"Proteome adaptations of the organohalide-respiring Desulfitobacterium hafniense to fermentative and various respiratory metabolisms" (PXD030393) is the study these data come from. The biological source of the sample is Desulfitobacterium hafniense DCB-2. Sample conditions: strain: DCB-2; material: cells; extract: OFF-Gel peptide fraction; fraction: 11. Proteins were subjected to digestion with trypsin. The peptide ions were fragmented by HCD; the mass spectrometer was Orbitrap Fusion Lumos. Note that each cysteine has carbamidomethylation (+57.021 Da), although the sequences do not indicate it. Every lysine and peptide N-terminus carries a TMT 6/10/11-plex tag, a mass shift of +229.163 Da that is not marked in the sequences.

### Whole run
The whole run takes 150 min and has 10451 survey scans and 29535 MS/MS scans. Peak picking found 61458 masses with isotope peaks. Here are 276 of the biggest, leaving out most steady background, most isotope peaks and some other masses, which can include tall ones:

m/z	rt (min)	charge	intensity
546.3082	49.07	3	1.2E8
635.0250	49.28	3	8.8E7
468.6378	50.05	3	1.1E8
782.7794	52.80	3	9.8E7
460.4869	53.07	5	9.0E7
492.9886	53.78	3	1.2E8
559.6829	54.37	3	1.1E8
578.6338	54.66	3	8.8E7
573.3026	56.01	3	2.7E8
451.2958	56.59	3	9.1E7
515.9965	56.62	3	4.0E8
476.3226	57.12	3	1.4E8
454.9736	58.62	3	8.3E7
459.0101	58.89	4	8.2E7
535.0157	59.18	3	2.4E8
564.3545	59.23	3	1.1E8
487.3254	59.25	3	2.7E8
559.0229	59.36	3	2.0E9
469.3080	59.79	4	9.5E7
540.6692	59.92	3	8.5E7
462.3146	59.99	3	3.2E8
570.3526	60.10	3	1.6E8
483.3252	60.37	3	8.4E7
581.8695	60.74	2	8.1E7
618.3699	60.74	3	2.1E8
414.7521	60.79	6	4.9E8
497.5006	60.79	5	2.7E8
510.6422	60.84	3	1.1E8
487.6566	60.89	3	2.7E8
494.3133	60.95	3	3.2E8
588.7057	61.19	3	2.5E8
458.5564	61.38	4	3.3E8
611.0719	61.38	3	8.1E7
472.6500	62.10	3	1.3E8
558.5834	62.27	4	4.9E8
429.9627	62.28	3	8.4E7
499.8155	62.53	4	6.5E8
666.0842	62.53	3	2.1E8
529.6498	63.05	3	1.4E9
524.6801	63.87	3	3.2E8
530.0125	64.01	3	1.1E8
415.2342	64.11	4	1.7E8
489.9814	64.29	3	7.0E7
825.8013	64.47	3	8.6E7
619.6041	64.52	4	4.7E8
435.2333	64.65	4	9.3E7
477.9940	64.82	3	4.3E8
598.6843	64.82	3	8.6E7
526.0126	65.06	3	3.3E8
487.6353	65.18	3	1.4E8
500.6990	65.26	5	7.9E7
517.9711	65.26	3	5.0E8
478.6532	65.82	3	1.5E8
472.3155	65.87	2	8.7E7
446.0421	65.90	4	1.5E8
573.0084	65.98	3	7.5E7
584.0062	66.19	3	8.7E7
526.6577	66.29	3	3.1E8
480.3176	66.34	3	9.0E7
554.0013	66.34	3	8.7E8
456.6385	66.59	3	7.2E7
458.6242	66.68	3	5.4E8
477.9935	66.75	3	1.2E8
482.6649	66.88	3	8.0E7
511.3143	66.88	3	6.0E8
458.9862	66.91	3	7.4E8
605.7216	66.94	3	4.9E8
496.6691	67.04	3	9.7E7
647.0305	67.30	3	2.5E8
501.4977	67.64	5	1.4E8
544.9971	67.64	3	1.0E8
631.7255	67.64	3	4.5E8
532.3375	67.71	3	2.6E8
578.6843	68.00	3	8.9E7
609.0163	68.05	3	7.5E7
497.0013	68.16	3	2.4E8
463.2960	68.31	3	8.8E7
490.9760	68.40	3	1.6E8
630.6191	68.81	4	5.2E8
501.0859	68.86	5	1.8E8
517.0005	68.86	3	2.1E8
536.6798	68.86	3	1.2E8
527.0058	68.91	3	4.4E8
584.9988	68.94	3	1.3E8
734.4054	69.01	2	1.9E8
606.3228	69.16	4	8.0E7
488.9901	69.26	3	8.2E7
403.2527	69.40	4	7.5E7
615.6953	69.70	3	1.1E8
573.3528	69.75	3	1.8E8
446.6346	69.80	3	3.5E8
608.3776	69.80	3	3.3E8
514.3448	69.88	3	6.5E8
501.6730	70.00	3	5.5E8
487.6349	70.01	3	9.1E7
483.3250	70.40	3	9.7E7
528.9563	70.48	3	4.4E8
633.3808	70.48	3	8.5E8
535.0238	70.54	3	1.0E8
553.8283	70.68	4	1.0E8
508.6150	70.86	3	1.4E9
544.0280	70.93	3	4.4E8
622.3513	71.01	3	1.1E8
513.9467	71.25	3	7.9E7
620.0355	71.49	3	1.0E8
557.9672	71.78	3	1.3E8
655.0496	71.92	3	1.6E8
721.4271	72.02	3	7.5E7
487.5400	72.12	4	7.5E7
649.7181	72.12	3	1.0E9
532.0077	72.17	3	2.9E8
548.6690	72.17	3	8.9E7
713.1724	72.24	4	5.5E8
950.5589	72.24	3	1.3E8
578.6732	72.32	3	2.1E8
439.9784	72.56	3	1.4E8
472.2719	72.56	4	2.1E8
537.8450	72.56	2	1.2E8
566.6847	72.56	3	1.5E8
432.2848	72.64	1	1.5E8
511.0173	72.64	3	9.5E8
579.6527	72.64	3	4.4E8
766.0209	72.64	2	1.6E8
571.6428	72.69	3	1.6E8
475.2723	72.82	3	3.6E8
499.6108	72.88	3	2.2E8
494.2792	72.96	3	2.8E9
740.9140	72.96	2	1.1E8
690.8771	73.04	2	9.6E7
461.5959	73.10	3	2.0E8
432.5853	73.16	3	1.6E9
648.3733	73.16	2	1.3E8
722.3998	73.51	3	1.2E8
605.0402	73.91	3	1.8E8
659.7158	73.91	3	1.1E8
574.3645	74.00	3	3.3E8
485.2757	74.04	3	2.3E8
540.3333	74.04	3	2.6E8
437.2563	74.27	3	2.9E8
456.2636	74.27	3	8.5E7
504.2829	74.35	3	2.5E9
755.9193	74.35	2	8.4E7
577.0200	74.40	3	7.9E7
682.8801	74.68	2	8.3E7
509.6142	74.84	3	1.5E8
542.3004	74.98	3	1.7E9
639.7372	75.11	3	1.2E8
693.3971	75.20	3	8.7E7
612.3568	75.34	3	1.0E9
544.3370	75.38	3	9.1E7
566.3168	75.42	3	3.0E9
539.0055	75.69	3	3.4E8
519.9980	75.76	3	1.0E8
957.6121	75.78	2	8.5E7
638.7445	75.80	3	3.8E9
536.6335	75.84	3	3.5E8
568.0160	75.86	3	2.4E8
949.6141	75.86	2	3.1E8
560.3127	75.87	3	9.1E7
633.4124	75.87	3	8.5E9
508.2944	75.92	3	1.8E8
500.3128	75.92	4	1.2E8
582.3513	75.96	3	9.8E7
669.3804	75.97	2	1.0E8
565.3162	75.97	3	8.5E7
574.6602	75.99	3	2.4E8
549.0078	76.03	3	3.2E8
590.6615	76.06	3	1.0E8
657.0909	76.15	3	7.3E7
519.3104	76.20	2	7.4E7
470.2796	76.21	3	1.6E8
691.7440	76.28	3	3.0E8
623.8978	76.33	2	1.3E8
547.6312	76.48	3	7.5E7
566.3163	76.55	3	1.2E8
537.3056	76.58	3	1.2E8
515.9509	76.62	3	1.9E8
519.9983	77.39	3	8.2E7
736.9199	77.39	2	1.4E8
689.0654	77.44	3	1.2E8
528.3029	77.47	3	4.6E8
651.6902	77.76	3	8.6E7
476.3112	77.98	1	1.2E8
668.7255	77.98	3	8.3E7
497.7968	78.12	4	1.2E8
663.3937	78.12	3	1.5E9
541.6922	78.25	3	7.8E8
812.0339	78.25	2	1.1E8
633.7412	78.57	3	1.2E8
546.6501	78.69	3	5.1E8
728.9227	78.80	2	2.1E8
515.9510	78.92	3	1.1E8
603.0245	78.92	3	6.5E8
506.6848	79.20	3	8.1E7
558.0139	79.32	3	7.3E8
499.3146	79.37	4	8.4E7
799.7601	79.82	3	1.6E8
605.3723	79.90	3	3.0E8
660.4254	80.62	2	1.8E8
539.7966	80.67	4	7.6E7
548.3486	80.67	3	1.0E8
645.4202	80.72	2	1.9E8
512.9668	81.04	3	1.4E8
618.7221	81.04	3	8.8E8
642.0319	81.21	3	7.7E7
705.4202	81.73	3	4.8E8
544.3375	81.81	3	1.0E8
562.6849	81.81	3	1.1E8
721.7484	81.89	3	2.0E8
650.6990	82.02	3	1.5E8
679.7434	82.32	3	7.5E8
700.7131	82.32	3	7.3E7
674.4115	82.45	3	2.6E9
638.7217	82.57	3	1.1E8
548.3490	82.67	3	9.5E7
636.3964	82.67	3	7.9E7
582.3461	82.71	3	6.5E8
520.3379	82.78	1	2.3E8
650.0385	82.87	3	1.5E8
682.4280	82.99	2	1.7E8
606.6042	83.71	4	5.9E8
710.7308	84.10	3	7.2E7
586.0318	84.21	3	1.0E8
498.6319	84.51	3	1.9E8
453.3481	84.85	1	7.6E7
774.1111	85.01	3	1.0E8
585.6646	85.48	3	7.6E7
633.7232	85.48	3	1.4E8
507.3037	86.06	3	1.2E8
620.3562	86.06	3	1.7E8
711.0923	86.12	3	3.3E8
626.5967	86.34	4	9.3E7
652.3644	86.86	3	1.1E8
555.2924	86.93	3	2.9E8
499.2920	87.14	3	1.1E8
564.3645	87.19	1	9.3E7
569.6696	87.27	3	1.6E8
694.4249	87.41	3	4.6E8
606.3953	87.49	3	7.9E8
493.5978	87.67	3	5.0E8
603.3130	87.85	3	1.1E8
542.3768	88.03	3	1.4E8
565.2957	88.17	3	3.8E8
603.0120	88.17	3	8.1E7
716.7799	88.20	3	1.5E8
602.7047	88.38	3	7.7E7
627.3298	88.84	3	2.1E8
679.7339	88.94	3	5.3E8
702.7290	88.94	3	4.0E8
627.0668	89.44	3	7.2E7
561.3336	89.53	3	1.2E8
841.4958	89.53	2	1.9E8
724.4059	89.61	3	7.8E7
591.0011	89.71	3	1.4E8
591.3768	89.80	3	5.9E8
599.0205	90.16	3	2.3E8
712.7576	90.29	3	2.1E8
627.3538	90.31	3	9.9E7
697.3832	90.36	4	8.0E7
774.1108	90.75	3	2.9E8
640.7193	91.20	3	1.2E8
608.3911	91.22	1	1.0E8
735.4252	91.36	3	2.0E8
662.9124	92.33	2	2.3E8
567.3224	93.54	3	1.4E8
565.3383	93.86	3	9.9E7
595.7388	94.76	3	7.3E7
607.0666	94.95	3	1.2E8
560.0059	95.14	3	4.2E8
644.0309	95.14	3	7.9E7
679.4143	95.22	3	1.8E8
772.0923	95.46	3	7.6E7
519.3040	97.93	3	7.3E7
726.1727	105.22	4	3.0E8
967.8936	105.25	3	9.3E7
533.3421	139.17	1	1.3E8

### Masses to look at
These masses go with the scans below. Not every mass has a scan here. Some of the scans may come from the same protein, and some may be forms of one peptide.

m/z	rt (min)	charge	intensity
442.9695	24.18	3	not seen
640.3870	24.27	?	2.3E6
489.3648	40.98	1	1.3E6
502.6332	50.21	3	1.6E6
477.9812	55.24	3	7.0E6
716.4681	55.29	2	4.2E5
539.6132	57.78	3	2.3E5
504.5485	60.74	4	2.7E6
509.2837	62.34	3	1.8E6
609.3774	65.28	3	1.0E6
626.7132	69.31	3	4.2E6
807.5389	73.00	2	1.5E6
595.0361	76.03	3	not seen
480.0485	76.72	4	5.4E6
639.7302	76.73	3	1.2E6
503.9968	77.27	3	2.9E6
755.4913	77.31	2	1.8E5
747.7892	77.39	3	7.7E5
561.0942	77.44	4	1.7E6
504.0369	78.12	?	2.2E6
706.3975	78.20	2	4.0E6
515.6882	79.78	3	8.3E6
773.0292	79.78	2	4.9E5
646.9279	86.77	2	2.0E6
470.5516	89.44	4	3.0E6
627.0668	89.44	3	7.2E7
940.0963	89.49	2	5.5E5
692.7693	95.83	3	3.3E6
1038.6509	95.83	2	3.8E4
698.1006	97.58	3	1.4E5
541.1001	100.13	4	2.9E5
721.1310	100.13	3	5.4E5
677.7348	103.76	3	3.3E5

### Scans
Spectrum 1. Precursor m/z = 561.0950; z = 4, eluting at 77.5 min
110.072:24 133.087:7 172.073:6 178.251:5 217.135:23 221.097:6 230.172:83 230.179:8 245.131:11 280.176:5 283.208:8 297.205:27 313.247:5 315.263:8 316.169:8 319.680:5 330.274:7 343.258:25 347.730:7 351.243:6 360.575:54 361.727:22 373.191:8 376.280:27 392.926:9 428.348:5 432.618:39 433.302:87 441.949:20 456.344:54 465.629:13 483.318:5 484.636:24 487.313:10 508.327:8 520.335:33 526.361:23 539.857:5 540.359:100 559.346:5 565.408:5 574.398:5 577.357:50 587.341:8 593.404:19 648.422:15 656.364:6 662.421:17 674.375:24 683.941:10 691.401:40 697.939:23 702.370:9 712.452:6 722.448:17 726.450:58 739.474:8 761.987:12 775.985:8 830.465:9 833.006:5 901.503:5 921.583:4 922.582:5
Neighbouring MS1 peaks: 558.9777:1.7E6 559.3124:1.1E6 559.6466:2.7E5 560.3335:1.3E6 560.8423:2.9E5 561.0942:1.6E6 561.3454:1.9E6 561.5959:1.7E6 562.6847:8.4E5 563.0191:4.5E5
Assigned peaks: b(5)(2+) 540.359; y(2) 433.302; intact tag 230.172; b(9)(2+) 726.450; b(5)(3+) 360.575; b(2) 456.344; y(4) 577.357; y(5) 691.401; y(3) 520.335; y(1) 376.280; b(3)(2+) 297.205; b(1) 343.258; b(9)(3+) 484.636; y(5)-NH3 674.375; immonium H 110.072; PF-CO internal 217.135; b(8)(2+) 697.939; b(4)(2+) 361.727; b(7)(3+) 441.949; b(3) 593.404; b(7)(2+) 662.421; b(4) 722.448; b(8)(3+) 465.629; PF internal 245.131; EK internal 487.313; y(7)-NH3 830.465; b(6)(3+) 392.926; a(1) 315.263; PFAG internal 373.191; b(10)(2+) 775.985; PFA internal 316.169; NG internal 172.073; a(3) 565.408; a(2) 428.348; y(4)-H2O(2+) 280.176; b(11)(2+) 833.006; y(8)-NH3 901.503; y(4)-H2O 559.346
Best hit: LLHEKPFAGVNGSGK
Confidence: 99%
Protein: Glutamine synthetase catalytic region (Dhaf_1327, B8G265)

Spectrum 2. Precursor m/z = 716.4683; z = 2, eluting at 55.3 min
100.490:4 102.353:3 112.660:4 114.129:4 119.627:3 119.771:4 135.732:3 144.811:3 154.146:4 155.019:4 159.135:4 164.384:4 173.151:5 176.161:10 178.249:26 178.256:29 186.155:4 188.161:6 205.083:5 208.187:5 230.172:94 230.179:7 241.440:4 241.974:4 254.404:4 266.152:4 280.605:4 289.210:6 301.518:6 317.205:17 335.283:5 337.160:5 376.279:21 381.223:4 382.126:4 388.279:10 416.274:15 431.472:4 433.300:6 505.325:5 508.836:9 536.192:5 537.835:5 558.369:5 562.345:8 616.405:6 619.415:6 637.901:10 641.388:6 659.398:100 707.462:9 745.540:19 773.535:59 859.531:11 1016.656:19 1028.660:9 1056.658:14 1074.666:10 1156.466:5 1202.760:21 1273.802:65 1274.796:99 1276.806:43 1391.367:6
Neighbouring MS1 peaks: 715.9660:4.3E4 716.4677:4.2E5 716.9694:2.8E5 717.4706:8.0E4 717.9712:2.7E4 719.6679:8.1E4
Assigned peaks: y(4) 659.398; intact tag 230.172; b(3) 773.535; y(1) 376.279; a(3) 745.540; y(5) 1016.656; b(1) 317.205; b(2) 416.274; b(6) 1056.658; a(2) 388.279; y(5)(2+) 508.836; a(6) 1028.660; prec-H2O(2+) 707.462; y(3) 562.345; y(4)-H2O 641.388; a(1) 289.210; y(6)(2+) 558.369; y(2) 505.325
Best hit: SVKPGEK
Confidence: 98%
Protein: Citrate lyase alpha chain (Dhaf_4206, B8FTX1)

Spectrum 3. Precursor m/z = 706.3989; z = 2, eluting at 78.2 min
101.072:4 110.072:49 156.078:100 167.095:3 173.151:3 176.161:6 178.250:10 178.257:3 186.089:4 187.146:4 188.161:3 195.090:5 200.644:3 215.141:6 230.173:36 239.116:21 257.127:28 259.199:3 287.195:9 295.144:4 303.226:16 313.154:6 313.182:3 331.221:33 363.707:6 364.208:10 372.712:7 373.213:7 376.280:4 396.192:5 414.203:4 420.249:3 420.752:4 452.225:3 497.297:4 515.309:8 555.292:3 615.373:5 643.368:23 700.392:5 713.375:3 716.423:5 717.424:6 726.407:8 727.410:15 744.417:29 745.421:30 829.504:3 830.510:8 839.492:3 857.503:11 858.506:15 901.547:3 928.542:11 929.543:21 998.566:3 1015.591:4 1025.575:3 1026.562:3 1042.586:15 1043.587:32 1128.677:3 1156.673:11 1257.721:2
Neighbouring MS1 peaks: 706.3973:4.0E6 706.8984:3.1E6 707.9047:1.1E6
Assigned peaks: y(1) 156.078; immonium H 110.072; intact tag 230.173; b(1) 331.221; b(5) 744.417; y(2) 257.127; b(4) 643.368; y(2)-H2O 239.116; a(1) 303.226; b(8) 1042.586; b(6) 857.503; b(7) 928.542; b(5)-H2O 726.407; b(3) 515.309; TL internal 215.141; PSQ internal 313.154; a(4) 615.373; a(5) 716.423; TL-CO internal 187.146; PSQ-H2O internal 295.144; PSQT internal 414.203; AN internal 186.089; b(3)-H2O 497.297; immonium Q 101.072; b(6)-H2O 839.492; y(5) 555.292; a(6) 829.504
Best hit: TPSQTLANLTH
Confidence: 99%
Protein: CO dehydrogenase/acetyl-CoA synthase delta subunit, TIM barrel (Dhaf_2796, B8FXA1)

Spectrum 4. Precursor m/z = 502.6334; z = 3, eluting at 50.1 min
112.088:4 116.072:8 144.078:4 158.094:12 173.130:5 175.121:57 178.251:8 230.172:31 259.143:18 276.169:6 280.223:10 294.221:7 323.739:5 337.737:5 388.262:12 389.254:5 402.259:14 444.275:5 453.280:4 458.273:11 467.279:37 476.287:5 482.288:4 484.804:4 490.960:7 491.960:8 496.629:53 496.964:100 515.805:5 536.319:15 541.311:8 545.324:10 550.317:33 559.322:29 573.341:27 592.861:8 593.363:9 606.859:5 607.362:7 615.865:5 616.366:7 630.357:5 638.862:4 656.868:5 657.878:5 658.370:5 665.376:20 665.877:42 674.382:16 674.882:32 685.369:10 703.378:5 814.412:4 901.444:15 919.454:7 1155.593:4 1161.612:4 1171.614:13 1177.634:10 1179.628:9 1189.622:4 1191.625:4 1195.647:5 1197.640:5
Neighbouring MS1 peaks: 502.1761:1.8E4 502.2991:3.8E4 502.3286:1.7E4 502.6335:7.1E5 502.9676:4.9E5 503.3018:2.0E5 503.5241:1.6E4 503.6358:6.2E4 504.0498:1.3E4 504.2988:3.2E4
Assigned peaks: nothing assigned
Best hit: none found

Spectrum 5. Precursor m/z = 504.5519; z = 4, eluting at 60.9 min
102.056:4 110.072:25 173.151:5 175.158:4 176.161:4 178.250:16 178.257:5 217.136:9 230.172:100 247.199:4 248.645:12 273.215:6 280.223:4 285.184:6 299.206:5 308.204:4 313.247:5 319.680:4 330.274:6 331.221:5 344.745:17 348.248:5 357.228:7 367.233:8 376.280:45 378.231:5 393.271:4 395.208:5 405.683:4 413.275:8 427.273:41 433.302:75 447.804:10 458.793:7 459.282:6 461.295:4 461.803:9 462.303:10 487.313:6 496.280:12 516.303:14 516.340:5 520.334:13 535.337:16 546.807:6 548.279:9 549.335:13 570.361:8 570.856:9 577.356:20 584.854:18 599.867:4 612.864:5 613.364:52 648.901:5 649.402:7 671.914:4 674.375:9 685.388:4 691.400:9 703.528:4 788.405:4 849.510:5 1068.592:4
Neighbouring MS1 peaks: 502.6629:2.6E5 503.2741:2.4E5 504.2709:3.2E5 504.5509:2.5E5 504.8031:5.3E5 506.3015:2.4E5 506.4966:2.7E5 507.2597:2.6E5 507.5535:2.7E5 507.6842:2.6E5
Relative to scan 1, this peptide measures about 226.17 Da lighter. The peaks in common include that scan's y(1), y(2), y(3), y(4) and y(5). Shifted by that mass, divided by the ion's charge: scan 1's b(3) to 367.233 (b(1) here), b(4) to 496.280 (b(2) here), b(4)(2+) to 248.645 (b(2)(2+) here), b(5)(2+) to 427.273 (b(3)(2+) here), b(5)(3+) to 285.184 (b(3)(3+) here).
Assigned peaks: intact tag 230.172; y(2) 433.302; b(7)(2+) 613.364; y(1) 376.280; b(3)(2+) 427.273; immonium H 110.072; y(4) 577.356; b(6)(2+) 584.854; y(3) 520.334; b(5)(2+) 549.335; b(2)(2+) 248.645; b(2) 496.280; y(5)-NH3 674.375; y(5) 691.400; b(1) 367.233; EK internal 487.313; b(3)(3+) 285.184; immonium E 102.056
Best hit: HEKPFAGVNGSGK
Confidence: 99%
Protein: Glutamine synthetase catalytic region (Dhaf_1327, B8G265)

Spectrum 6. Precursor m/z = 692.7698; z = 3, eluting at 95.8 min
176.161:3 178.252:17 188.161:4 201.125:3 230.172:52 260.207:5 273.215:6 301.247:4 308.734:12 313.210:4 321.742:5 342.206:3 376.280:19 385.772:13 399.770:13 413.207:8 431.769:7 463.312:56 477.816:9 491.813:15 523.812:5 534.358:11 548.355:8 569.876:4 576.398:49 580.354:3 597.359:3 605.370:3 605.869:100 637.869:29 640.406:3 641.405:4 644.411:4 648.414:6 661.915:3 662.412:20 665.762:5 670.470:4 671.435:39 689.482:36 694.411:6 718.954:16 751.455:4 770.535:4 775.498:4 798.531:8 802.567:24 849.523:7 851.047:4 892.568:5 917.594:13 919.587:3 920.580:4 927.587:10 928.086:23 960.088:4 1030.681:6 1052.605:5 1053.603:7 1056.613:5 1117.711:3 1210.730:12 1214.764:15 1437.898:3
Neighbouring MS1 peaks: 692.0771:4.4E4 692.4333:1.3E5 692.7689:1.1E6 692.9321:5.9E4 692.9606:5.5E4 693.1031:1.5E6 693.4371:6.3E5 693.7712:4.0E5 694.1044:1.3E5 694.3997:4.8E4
Assigned peaks: y(2) 463.312; intact tag 230.172; y(3) 576.398; prec-CH4SO(3+) 671.435; y(4) 689.482; b(7)(2+) 637.869; y(5) 802.567; y(1) 376.280; y(9) 1214.764; y(6) 917.594; b(7)-CH4SO 1210.730; b(3)-CH4SO 798.531; PSLD internal 413.207; b(3)(2+) 431.769; y(7) 1030.681; b(8)(2+) 694.411; b(5)(2+) 523.812; b(2)-CH4SO 670.470; b(6)(2+) 580.354; y(8) 1117.711; LDI internal 342.206
Best hit: M(+15.99)KQPSLDILLSK
Confidence: 99%
Protein: DNA-directed RNA polymerase subunit omega (rpoZ, B8FSC1)

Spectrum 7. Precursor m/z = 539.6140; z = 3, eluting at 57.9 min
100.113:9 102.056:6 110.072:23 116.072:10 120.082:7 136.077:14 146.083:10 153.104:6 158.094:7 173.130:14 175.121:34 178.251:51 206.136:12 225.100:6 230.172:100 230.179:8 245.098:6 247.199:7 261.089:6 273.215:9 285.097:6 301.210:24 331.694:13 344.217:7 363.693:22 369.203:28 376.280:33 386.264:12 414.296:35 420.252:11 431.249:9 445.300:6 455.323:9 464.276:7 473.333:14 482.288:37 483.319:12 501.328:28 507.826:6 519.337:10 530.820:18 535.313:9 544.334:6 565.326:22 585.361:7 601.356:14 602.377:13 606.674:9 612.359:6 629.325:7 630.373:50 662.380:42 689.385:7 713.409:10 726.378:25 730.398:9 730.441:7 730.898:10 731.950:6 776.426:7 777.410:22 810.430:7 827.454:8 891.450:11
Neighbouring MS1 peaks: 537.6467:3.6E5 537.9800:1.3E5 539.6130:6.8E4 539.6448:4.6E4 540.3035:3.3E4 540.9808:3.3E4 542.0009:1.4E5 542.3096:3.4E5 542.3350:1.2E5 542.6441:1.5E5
Assigned peaks: intact tag 230.172; b(4) 630.373; y(6)-CH4SO 662.380; y(4) 482.288; b(2) 414.296; y(1) 175.121; y(3) 369.203; b(3) 501.328; y(6) 726.378; b(1) 301.210; immonium H 110.072; y(6)(2+) 363.693; y(5)-CH4SO 565.326; b(5) 777.410; a(3) 473.333; y(6)-CH4SO(2+) 331.694; a(4) 602.377; b(3)-H2O 483.319; b(6) 891.450; b(5)-CH4SO 713.409; a(1) 273.215; b(6)-CH4SO 827.454; y(7)-CH4SO 776.426; y(1)-NH3 158.094; y(5) 629.325; y(4)-H2O 464.276; b(4)-H2O 612.359; immonium E 102.056
Best hit: ALSEM(+15.99)NPM(+15.99)LGHR
Confidence: 99%
Protein: Pyruvate, phosphate dikinase (Dhaf_4251, B8FUI7)

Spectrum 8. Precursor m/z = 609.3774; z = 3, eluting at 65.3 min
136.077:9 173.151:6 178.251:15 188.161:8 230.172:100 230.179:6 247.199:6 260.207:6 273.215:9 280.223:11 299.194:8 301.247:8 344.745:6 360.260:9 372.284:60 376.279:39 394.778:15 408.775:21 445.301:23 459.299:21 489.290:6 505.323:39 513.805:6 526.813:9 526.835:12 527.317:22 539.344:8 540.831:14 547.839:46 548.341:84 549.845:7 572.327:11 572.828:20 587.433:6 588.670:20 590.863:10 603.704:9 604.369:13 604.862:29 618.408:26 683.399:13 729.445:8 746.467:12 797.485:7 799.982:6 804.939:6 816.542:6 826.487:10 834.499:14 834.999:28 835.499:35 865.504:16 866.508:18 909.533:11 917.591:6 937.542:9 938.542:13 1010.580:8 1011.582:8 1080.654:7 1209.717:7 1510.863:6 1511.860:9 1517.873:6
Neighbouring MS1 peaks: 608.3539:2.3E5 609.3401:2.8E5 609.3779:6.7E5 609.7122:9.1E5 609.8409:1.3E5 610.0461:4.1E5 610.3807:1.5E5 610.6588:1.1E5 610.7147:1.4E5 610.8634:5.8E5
Assigned peaks: intact tag 230.172; y(2) 505.323; y(1) 376.279; b(6)(2+) 604.862; y(3) 618.408; b(4)(2+) 459.299; b(3)(2+) 408.775; b(5)(2+) 540.831; y(4) 746.467; y(5) 909.533; prec-NH3(3+) 603.704; immonium Y 136.077; y(6) 13C 1011.582; y(6) 1010.580; y(4)-NH3 729.445; b(5) 1080.654; b(2)(2+) 344.745; b(1) 587.433; b(4) 917.591; b(3) 816.542
Best hit: KTQTYQIEK
Confidence: 99%
Protein: Phosphatidylserine decarboxylase proenzyme (psd, B8FQ96)

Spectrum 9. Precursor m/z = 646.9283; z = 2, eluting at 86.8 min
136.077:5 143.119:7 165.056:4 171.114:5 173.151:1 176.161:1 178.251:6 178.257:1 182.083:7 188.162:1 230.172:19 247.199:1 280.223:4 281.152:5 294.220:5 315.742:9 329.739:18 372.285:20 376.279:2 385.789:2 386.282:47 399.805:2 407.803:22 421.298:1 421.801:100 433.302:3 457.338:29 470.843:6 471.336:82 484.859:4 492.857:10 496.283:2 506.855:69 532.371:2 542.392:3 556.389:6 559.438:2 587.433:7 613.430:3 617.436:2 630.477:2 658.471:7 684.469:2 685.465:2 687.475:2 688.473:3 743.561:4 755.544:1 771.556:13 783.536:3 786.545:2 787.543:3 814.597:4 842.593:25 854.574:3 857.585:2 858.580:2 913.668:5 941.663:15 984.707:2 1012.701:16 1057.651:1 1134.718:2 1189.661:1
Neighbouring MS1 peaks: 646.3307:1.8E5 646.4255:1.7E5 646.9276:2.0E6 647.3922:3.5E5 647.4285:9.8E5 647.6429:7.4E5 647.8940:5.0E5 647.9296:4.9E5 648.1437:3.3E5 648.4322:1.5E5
Assigned peaks: b(4)(2+) 421.801; b(5)(2+) 471.336; b(6)(2+) 506.855; b(4) 842.593; intact tag 230.172; b(6) 1012.701; b(5) 941.663; b(3) 771.556; y(1) 182.083; b(2) 658.471; AV-CO internal 143.119; b(1) 587.433; b(7)(2+) 556.389; AV internal 171.114; y(2) 281.152; immonium Y 136.077; a(5) 913.668; a(4) 814.597; a(3) 743.561; a(2) 630.477; a(6) 984.707; a(1) 559.438
Best hit: KALAVAVY
Confidence: 99%
Protein: ATP-dependent Clp protease ATP-binding subunit ClpX (clpX, B8FVI0)

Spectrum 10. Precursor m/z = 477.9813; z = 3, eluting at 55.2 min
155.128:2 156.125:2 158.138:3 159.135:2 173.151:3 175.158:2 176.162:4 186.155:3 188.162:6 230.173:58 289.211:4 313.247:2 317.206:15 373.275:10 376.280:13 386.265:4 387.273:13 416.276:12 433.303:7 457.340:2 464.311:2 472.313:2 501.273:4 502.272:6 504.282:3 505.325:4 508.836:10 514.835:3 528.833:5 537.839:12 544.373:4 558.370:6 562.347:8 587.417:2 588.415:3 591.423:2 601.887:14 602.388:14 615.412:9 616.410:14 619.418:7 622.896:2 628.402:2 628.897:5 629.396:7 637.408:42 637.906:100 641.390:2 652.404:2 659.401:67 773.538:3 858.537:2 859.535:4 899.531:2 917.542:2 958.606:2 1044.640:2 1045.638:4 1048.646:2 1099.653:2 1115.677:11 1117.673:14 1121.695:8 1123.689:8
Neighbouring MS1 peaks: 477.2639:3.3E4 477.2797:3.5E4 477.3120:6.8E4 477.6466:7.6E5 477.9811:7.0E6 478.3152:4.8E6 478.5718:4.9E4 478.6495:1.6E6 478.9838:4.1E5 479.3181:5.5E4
The same neutral mass as scan 2, in a different charge state and at about the same time. Recurring here: that scan's b(2), b(3), y(1), y(2), y(3), y(4), y(5)(2+) and y(6)(2+).
Assigned peaks: y(4) 659.401; intact tag 230.173; b(1) 317.206; b(3)(2+) 387.273; y(1) 376.280; b(2) 416.276; y(5)(2+) 508.836; y(3) 562.347; y(6)(2+) 558.370; b(6)(2+) 528.833; a(1) 289.211; y(2) 505.325; b(3) 773.538; b(5)(2+) 464.311; y(4)-H2O 641.390
Best hit: SVKPGEK
Confidence: 99%
Protein: Citrate lyase alpha chain (Dhaf_4206, B8FTX1)

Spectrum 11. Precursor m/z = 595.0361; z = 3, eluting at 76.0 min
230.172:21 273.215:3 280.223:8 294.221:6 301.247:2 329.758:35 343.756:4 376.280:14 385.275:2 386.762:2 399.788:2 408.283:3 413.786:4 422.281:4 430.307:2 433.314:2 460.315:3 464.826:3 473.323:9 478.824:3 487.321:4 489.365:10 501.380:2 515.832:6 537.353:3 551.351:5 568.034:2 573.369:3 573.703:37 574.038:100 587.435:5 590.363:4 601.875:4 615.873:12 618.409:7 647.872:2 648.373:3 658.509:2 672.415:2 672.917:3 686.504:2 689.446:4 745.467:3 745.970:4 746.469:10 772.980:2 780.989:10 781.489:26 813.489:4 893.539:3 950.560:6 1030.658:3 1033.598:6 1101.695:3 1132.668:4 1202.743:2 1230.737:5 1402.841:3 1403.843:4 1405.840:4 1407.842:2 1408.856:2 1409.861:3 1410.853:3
Assigned peaks: prec-CH4SO(3+) 573.703; intact tag 230.172; y(1) 376.280; y(5) 746.469; y(2) 489.365; y(3) 618.409; y(7) 950.560; y(8)-CH4SO 1033.598; b(1)(2+) 294.221; b(8)-CH4SO 1230.737; b(1) 587.435; y(9)-CH4SO 1132.668; y(4) 689.446; b(2)(2+) 343.756; y(6) 893.539; b(6)-CH4SO 1030.658; b(8)(2+) 13C 648.373; b(7)-CH4SO 1101.695; b(8)(2+) 647.872; b(2) 686.504; a(2) 658.509; y(4)-NH3 672.415
Best hit: KVM(+15.99)GFGAEIK
Confidence: 99%
Protein: ATP-dependent Clp protease ATP-binding subunit ClpX (clpX, B8FVI0)

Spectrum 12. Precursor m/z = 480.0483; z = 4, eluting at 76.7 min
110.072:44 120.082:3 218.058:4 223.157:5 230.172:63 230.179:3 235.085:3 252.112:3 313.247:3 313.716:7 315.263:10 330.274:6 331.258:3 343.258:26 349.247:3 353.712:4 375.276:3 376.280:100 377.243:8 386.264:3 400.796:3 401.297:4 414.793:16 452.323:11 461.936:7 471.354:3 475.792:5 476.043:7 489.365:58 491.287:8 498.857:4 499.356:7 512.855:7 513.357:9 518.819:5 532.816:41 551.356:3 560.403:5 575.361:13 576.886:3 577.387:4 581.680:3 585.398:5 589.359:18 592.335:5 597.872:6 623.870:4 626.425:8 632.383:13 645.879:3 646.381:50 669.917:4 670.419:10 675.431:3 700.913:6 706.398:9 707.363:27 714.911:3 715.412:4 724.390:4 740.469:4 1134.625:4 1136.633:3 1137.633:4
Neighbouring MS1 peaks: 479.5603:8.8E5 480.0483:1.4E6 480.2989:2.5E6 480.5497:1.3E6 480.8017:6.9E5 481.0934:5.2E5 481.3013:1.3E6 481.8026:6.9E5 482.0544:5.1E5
Assigned peaks: y(1) 376.280; intact tag 230.172; y(2) 489.365; b(7)(2+) 646.381; immonium H 110.072; b(5)(2+) 532.816; b(4) 707.363; b(6)(2+) 589.359; b(8)-NH3(2+) 706.398; b(2) 491.287; y(3) 626.425; b(1) 377.243; y(3)(2+) 313.716; prec-NH3(4+) 13C 476.043; prec-NH3(4+) 475.792; KLN internal 585.398; b(3) 592.335; y(4) 740.469; b(8)(2+) 13C 715.412; b(8)(2+) 714.911; a(1) 349.247; y(2)-H2O 471.354; NH internal 252.112; immonium F 120.082
Best hit: FNTDKLNHIK
Confidence: 99%
Protein: Ferredoxin-like protein (Dhaf_2773, B8FX78)

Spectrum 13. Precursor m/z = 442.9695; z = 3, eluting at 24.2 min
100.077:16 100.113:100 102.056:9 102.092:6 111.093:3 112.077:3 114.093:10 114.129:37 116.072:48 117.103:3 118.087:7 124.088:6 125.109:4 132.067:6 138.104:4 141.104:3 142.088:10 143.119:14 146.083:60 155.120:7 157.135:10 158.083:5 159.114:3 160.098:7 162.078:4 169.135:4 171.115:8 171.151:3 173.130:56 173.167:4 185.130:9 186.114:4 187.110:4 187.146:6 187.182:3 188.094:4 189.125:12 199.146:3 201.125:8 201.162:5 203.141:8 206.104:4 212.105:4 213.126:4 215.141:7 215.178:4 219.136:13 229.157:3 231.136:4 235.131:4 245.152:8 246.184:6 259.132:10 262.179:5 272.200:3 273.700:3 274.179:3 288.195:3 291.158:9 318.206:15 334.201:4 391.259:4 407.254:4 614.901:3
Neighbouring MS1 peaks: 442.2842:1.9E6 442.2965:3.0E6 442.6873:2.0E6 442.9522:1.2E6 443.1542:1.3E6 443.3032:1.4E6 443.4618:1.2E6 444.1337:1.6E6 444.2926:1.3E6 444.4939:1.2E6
Assigned peaks: nothing assigned
Best hit: unknown

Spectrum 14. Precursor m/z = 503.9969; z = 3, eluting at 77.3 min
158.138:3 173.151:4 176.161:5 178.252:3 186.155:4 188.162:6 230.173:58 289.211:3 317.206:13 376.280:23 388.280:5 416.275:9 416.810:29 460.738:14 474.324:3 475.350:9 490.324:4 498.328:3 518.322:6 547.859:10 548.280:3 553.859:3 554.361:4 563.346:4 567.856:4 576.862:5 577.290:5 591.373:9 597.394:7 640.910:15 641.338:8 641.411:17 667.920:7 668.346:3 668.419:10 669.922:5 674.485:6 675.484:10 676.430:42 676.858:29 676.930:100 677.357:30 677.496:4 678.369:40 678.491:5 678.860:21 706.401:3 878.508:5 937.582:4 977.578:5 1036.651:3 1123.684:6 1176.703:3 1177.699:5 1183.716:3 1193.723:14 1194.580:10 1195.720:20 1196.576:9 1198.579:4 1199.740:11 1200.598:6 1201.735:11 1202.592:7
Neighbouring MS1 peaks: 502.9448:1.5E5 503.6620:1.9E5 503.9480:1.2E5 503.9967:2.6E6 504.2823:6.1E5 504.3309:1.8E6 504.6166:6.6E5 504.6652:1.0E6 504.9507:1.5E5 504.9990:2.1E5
Assigned peaks: intact tag 230.173; b(4) 678.369; y(3)(2+) 416.810; y(1) 376.280; b(1) 317.206; y(5)(2+) 547.859; b(2) 416.275; y(2) 475.350; y(6)(2+) 597.394; b(5)(2+) 518.322; a(2) 388.280; b(3) 563.346; b(6)(2+) 567.856; a(1) 289.211; y(4)(2+) 474.324
Best hit: SVFDKVK
Confidence: 99%
Protein: Acyl carrier protein (acpP, B8FRS2)

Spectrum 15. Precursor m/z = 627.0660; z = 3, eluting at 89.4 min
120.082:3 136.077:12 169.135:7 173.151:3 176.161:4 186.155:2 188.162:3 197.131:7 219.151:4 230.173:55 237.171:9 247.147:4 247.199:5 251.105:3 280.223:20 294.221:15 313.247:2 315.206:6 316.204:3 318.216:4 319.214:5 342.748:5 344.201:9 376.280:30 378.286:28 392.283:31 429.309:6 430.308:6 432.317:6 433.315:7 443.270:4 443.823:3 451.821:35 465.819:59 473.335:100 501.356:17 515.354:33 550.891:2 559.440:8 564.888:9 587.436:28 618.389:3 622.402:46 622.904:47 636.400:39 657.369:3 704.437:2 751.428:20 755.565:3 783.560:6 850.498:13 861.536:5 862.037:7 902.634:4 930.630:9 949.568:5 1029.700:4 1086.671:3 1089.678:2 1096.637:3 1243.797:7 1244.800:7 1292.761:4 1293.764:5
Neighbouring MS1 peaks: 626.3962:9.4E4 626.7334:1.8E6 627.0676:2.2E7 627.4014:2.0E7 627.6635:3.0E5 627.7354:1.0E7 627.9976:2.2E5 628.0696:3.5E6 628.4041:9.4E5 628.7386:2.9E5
Assigned peaks: y(2) 473.335; b(4)(2+) 465.819; intact tag 230.173; b(7)(2+) 13C 622.904; b(7)(2+) 622.402; y(3) 636.400; b(5)(2+) 515.354; b(3)(2+) 392.283; y(1) 376.280; b(1) 587.436; y(4) 751.428; b(1)(2+) 294.221; y(5) 850.498; immonium Y 136.077; b(4) 930.630; PVF internal 344.201; b(6)(2+) 564.888; y(2)(2+) 237.171; a(1) 559.440; PV internal 197.131; b(7) 13C 1244.800; b(7) 1243.797; PV-CO internal 169.135; b(3) 783.560; y(9) 13C 1293.764; y(6) 949.568; b(2)(2+) 342.748; b(5) 1029.700; PVFV internal 443.270; VF-CO internal 219.151; y(9) 1292.761; VF internal 247.147; a(4) 902.634; a(3) 755.565; immonium F 120.082; y(3)-H2O 618.389; PVFVVD internal 657.369; y(7) 1096.637
Best hit: KPVFVVDYPK
Confidence: 99%
Protein: Asparagine--tRNA ligase (asnS, Q24MK1)

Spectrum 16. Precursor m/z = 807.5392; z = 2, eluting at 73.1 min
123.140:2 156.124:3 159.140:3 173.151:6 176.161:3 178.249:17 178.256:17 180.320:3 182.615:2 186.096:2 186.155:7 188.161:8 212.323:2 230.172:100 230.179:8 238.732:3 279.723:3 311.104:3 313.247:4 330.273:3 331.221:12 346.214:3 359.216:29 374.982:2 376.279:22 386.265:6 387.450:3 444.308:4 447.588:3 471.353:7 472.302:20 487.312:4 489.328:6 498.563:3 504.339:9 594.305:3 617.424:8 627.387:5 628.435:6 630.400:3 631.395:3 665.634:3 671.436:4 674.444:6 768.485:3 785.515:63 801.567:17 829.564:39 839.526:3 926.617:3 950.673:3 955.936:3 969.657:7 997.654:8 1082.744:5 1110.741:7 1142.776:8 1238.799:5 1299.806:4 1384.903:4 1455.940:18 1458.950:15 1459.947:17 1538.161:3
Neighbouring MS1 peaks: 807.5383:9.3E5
Assigned peaks: intact tag 230.172; y(5) 785.515; b(3) 829.564; b(1) 359.216; y(1) 376.279; b(2) 472.302; a(3) 801.567; a(1) 331.221; y(2) 504.339; y(6) 1142.776; b(5) 997.654; y(3) 617.424; b(6) 1110.741; a(5) 969.657; LK internal 471.353; y(7)(2+) 628.435; a(6) 1082.744; b(7) 1238.799; y(4)-NH3 671.436; y(2)-NH3 487.312; a(2) 444.308; y(5)-NH3 768.485; b(4) 926.617
Best hit: ELKPALQK
Confidence: 99%
Protein: DUF1156 domain-containing protein (Dhaf_0638, B8FV57)

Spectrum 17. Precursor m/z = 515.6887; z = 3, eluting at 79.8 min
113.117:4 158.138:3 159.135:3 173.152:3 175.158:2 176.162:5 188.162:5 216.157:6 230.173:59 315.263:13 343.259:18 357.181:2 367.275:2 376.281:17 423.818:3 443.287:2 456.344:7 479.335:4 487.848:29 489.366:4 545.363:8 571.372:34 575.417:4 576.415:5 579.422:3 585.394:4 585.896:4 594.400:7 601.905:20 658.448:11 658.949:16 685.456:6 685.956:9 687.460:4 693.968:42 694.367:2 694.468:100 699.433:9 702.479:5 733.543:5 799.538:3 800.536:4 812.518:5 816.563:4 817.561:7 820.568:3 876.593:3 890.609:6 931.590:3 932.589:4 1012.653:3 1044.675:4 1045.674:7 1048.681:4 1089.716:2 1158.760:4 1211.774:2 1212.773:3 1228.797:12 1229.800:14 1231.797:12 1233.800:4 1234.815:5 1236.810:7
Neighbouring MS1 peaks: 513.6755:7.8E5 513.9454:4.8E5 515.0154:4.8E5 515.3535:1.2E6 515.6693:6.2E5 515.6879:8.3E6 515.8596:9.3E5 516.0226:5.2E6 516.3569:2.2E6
Assigned peaks: intact tag 230.173; b(3) 571.372; y(4)(2+) 487.848; y(6)(2+) 601.905; b(1) 343.259; y(1) 376.281; a(1) 315.263; b(4) 699.433; y(5)(2+) 545.363; b(2) 456.344; b(5) 812.518; y(2) 733.543; y(4)-NH3(2+) 479.335; b(6)(2+) 13C 585.896; b(6)(2+) 585.394; y(3)(2+) 423.818; y(5) 1089.716; y(2)(2+) 367.275; IDQ internal 357.181
Best hit: IIDQIKK
Confidence: 95%
Protein: UspA domain protein (Dhaf_0384, B8G1S8)

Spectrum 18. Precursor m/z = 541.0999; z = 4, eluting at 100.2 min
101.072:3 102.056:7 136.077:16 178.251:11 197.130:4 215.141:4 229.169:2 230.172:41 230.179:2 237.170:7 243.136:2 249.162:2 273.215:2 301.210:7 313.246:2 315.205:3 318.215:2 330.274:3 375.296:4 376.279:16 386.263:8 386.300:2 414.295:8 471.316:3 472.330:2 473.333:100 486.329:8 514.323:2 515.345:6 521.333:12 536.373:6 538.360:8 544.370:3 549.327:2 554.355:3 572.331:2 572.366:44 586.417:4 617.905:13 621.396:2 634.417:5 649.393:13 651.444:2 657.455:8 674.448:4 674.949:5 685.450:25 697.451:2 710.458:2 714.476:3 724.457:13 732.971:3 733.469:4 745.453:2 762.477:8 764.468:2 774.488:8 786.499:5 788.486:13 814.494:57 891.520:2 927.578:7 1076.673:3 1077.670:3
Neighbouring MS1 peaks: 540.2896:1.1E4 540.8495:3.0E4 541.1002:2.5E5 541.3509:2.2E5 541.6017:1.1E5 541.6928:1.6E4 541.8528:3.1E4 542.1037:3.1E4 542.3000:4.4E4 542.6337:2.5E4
Assigned peaks: y(2) 473.333; b(6) 814.494; b(4) 572.366; intact tag 230.172; b(5) 685.450; immonium Y 136.077; y(1) 376.279; YKQ internal 649.393; y(6)(2+) 617.905; b(9)(2+) 724.457; b(10)(2+) 788.486; YK internal 521.333; KQ internal 486.329; b(2) 414.295; IYKQ internal 762.477; a(5) 657.455; b(7) 927.578; immonium E 102.056; b(1) 301.210; y(2)(2+) 237.170; b(3) 515.345; y(5)(2+) 536.373; y(7)(2+) 13C 674.949; IYK internal 634.417; a(6) 786.499; LT-H2O internal 197.130; y(3) 586.417; LT internal 215.141; y(7)(2+) 674.448; b(4)-H2O 554.355; immonium Q 101.072; a(4) 544.370; y(4) 714.476; a(2) 386.300; LE internal 243.136; y(4)-NH3 697.451; a(1) 273.215
Best hit: ALTGLEIYKQLPK
Confidence: 99%
Protein: CO dehydrogenase/acetyl-CoA synthase delta subunit, TIM barrel (Dhaf_2796, B8FXA1)

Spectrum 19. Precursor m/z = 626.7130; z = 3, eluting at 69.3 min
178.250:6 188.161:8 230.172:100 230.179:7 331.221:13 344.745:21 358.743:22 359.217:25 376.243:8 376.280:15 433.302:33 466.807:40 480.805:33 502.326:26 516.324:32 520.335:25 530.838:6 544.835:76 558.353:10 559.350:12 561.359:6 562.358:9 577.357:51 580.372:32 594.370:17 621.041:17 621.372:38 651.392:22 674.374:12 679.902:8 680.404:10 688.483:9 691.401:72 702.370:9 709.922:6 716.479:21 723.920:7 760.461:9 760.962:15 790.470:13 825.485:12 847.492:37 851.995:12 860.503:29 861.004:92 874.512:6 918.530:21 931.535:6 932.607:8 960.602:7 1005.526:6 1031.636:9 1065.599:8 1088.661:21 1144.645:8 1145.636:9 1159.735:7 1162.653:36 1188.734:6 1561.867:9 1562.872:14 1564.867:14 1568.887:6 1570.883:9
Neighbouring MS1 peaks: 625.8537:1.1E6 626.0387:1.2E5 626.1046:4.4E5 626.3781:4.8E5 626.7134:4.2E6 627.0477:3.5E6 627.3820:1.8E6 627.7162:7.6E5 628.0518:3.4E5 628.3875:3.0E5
Relative to scan 5, the neutral mass is about 137.06 Da lighter. Recurring here: that scan's y(1), y(2), y(3), y(4) and y(5). Moved by the same mass, divided by the ion's charge: scan 5's b(2) to 359.217 (b(1) here), b(3)(2+) to 358.743 (b(2)(2+) here), b(5)(2+) to 480.805 (b(4)(2+) here), b(6)(2+) to 516.324 (b(5)(2+) here), b(7)(2+) to 544.835 (b(6)(2+) here).
Assigned peaks: intact tag 230.172; b(6)(2+) 544.835; y(5) 691.401; y(4) 577.357; prec-NH3(3+) 13C 621.372; y(7) 847.492; y(10) 1162.653; y(2) 433.302; b(4)(2+) 480.805; b(5)(2+) 516.324; y(3)-H2O 502.326; b(1) 359.217; y(3) 520.335; b(8)(2+) 651.392; b(2)(2+) 358.743; b(2) 716.479; b(6) 1088.661; y(8) 918.530; prec-NH3(3+) 621.041; b(7)(2+) 594.370; y(11)(2+) 13C 760.962; y(1) 376.280; a(1) 331.221; y(6) 790.470; y(4)-H2O 559.350; y(5)-NH3 674.374; b(9)(2+) 13C 680.404; y(11)(2+) 760.461; y(10)-NH3 1145.636; a(2) 688.483; b(5) 1031.636; y(9) 1065.599; a(4) 932.607; y(10)-H2O 1144.645; b(9)(2+) 679.902; b(4) 960.602
Best hit: EKPFAGVNGSGK
Confidence: 99%
Protein: Glutamine synthetase catalytic region (Dhaf_1327, B8G265)

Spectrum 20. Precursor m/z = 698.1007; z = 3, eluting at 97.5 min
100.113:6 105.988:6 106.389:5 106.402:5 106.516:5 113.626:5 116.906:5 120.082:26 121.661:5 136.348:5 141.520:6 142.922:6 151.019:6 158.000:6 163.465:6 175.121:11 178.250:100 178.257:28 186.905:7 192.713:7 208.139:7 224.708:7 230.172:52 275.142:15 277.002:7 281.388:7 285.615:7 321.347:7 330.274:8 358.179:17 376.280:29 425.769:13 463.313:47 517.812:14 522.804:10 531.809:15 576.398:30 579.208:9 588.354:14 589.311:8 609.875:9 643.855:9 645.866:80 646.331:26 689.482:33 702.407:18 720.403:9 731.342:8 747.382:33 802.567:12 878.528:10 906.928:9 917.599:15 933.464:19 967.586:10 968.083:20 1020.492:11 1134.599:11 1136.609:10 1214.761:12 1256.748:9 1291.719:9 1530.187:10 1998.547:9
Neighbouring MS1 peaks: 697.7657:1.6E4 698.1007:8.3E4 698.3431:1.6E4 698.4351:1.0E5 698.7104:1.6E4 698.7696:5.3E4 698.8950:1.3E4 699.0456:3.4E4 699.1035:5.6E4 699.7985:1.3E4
Compared with scan 6, this peptide measures about 15.99 Da heavier. Recurring here: scan 6's y(1), y(2), y(3), y(4), y(5), y(6) and y(9). Shifted by that mass, divided by the ion's charge: that scan's b(5)(2+) to 531.809, b(6)(2+) to 588.354, b(7)(2+) to 645.866, b(8)(2+) to 702.407.
Assigned peaks: b(7)(2+) 645.866; intact tag 230.172; y(2) 463.313; y(4) 689.482; y(3) 576.398; y(1) 376.280; b(8)(2+) 702.407; y(6) 917.599; b(5)(2+) 531.809; b(6)(2+) 588.354; y(9) 1214.761; y(5) 802.567; b(3) 878.528; b(5)-H2O(2+) 522.804
Best hit: M(+31.99)KQPSLDILLSK
Confidence: 90%
Protein: DNA-directed RNA polymerase subunit omega (rpoZ, B8FSC1)

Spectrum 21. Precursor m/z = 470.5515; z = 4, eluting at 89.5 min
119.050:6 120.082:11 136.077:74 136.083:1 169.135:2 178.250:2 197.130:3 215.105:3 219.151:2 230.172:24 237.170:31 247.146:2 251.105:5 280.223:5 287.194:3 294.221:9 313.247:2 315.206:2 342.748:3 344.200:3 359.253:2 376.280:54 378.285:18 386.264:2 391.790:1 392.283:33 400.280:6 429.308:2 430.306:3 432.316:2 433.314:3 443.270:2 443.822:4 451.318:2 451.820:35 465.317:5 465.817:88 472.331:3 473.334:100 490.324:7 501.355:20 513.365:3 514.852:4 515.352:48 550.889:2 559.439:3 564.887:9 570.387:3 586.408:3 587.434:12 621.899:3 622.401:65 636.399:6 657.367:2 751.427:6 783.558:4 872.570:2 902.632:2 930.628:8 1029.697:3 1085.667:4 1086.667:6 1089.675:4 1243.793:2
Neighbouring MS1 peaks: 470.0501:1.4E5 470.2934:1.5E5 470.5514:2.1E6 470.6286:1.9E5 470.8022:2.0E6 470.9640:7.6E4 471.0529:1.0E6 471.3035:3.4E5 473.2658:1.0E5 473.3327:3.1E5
The same neutral mass as scan 15, in a different charge state and at about the same time. The peaks in common include that scan's b(6)(2+), b(7), b(7)(2+), y(1), y(2), y(2)(2+), y(3) and y(4).
Assigned peaks: y(2) 473.334; b(4)(2+) 465.817; immonium Y 136.077; b(7)(2+) 622.401; y(1) 376.280; b(5)(2+) 515.352; b(3)(2+) 392.283; y(2)(2+) 237.170; intact tag 230.172; b(1) 587.434; immonium F 120.082; b(6)(2+) 564.887; b(1)(2+) 294.221; b(4) 930.628; y(3) 636.399; y(4) 751.427; b(3) 783.558; PVF internal 344.200; PV internal 197.130; a(1) 559.439; b(5) 1029.697; VD internal 215.105; b(2)(2+) 342.748; PVFVVD internal 657.367; a(4) 902.632; VF internal 247.146; VF-CO internal 219.151; PV-CO internal 169.135; PVFV internal 443.270; y(1)-NH3 359.253; b(7) 1243.793
Best hit: KPVFVVDYPK
Confidence: 99%
Protein: Asparagine--tRNA ligase (asnS, Q24MK1)

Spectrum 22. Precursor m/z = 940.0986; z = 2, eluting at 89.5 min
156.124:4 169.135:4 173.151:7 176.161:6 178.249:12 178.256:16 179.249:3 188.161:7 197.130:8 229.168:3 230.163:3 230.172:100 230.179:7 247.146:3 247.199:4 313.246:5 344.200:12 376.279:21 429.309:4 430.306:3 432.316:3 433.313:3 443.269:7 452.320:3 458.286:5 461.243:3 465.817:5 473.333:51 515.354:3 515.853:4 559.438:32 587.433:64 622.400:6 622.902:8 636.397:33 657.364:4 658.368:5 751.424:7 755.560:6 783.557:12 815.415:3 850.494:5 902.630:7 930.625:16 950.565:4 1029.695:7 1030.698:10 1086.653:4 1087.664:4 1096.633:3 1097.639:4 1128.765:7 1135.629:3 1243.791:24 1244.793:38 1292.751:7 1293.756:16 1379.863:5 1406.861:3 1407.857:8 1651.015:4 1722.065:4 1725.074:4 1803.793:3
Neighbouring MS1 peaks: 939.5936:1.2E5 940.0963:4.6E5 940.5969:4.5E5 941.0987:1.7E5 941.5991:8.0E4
Same neutral mass as scan 21, at another charge and at about the same time. Recurring here: that scan's b(5), b(5)(2+), b(7), b(7)(2+), y(1), y(2), y(3) and y(4).
Assigned peaks: intact tag 230.172; b(1) 587.433; y(2) 473.333; y(3) 636.397; a(1) 559.438; b(7) 1243.791; y(1) 376.279; b(4) 930.625; PVF internal 344.200; b(3) 783.557; PV internal 197.130; b(7)(2+) 13C 622.902; b(5) 1029.695; a(4) 902.630; PVFV internal 443.269; b(6) 1128.765; y(4) 751.424; y(9) 1292.751; a(3) 755.560; b(7)(2+) 622.400; y(5) 850.494; y(7) 13C 1097.639; PV-CO internal 169.135; b(5)(2+) 13C 515.853; PVFVVD internal 657.364; y(7) 1096.633; b(8) 1406.861; FVVD internal 461.243; b(5)(2+) 515.354; VF internal 247.146
Best hit: KPVFVVDYPK
Confidence: 99%
Protein: Asparagine--tRNA ligase (asnS, Q24MK1)

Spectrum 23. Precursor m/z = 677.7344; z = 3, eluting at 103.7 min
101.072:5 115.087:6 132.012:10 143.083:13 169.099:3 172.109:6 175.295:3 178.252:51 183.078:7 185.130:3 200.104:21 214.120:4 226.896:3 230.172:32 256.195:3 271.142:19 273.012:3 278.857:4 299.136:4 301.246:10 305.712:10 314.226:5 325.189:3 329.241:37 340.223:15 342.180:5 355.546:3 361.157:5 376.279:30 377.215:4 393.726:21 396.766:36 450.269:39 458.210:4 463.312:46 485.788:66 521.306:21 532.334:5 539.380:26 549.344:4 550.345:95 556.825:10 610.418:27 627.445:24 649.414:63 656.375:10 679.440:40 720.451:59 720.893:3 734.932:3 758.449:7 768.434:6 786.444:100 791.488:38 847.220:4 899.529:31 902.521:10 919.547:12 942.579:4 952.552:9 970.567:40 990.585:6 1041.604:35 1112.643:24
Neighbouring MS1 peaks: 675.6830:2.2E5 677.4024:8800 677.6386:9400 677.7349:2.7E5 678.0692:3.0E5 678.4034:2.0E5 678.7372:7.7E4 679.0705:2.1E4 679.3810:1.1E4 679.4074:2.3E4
Assigned peaks: nothing assigned
Best hit: unknown

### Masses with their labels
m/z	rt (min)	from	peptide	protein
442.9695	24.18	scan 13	no label	-
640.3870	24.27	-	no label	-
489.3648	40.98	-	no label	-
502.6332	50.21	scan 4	no label	-
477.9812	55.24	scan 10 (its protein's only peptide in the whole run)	SVKPGEK	Citrate lyase alpha chain (B8FTX1) (rests on one peptide)
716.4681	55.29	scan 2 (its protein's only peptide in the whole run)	SVKPGEK	Citrate lyase alpha chain (B8FTX1) (rests on one peptide)
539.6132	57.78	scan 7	ALSEM(+15.99)NPM(+15.99)LGHR	Pyruvate, phosphate dikinase (B8FUI7)
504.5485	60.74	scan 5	HEKPFAGVNGSGK	Glutamine synthetase catalytic region (B8G265)
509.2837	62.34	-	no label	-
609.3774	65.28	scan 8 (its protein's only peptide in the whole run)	KTQTYQIEK	psd (rests on one peptide)
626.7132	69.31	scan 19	EKPFAGVNGSGK	Glutamine synthetase catalytic region (B8G265)
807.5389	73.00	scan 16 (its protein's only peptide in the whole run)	ELKPALQK	DUF1156 domain-containing protein (B8FV57) (rests on one peptide)
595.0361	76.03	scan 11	KVM(+15.99)GFGAEIK	clpX
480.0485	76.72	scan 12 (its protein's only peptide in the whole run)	FNTDKLNHIK	Ferredoxin-like protein (B8FX78) (rests on one peptide)
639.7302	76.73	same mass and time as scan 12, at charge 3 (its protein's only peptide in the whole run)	FNTDKLNHIK	Ferredoxin-like protein (B8FX78) (rests on one peptide)
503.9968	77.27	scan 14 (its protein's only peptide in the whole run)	SVFDKVK	acpP (rests on one peptide)
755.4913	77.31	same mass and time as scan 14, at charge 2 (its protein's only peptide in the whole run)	SVFDKVK	acpP (rests on one peptide)
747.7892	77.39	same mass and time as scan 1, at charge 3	LLHEKPFAGVNGSGK	Glutamine synthetase catalytic region (B8G265)
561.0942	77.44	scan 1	LLHEKPFAGVNGSGK	Glutamine synthetase catalytic region (B8G265)
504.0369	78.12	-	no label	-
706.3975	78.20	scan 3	TPSQTLANLTH	CO dehydrogenase/acetyl-CoA synthase delta subunit, TIM barrel (B8FXA1)
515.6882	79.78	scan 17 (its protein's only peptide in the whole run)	IIDQIKK	UspA domain protein (B8G1S8) (rests on one peptide)
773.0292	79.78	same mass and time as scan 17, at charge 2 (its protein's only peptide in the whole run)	IIDQIKK	UspA domain protein (B8G1S8) (rests on one peptide)
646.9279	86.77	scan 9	KALAVAVY	clpX
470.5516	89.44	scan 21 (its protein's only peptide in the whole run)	KPVFVVDYPK	asnS (rests on one peptide)
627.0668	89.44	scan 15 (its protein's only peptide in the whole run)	KPVFVVDYPK	asnS (rests on one peptide)
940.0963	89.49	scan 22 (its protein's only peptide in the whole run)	KPVFVVDYPK	asnS (rests on one peptide)
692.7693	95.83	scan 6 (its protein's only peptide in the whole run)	M(+15.99)KQPSLDILLSK	rpoZ (rests on one peptide)
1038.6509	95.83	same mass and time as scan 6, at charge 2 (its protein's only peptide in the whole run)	M(+15.99)KQPSLDILLSK	rpoZ (rests on one peptide)
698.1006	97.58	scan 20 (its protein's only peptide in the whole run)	M(+31.99)KQPSLDILLSK	rpoZ (rests on one peptide)
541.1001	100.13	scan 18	ALTGLEIYKQLPK	CO dehydrogenase/acetyl-CoA synthase delta subunit, TIM barrel (B8FXA1)
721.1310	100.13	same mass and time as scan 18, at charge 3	ALTGLEIYKQLPK	CO dehydrogenase/acetyl-CoA synthase delta subunit, TIM barrel (B8FXA1)
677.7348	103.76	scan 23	no label	-

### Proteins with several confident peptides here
- Scans 1, 5 and 19: 3 peptides of Glutamine synthetase catalytic region (Dhaf_1327, B8G265). These scans cover residues 305-319 of its 697 residues.
- Scans 3 and 18: 2 peptides of CO dehydrogenase/acetyl-CoA synthase delta subunit, TIM barrel (Dhaf_2796, B8FXA1). These scans cover residues 2-14 and 234-244 of its 440 residues.
- Scans 9 and 11: 2 peptides of ATP-dependent Clp protease ATP-binding subunit ClpX (clpX, B8FVI0). These scans cover residues 83-90 and 262-271 of its 421 residues.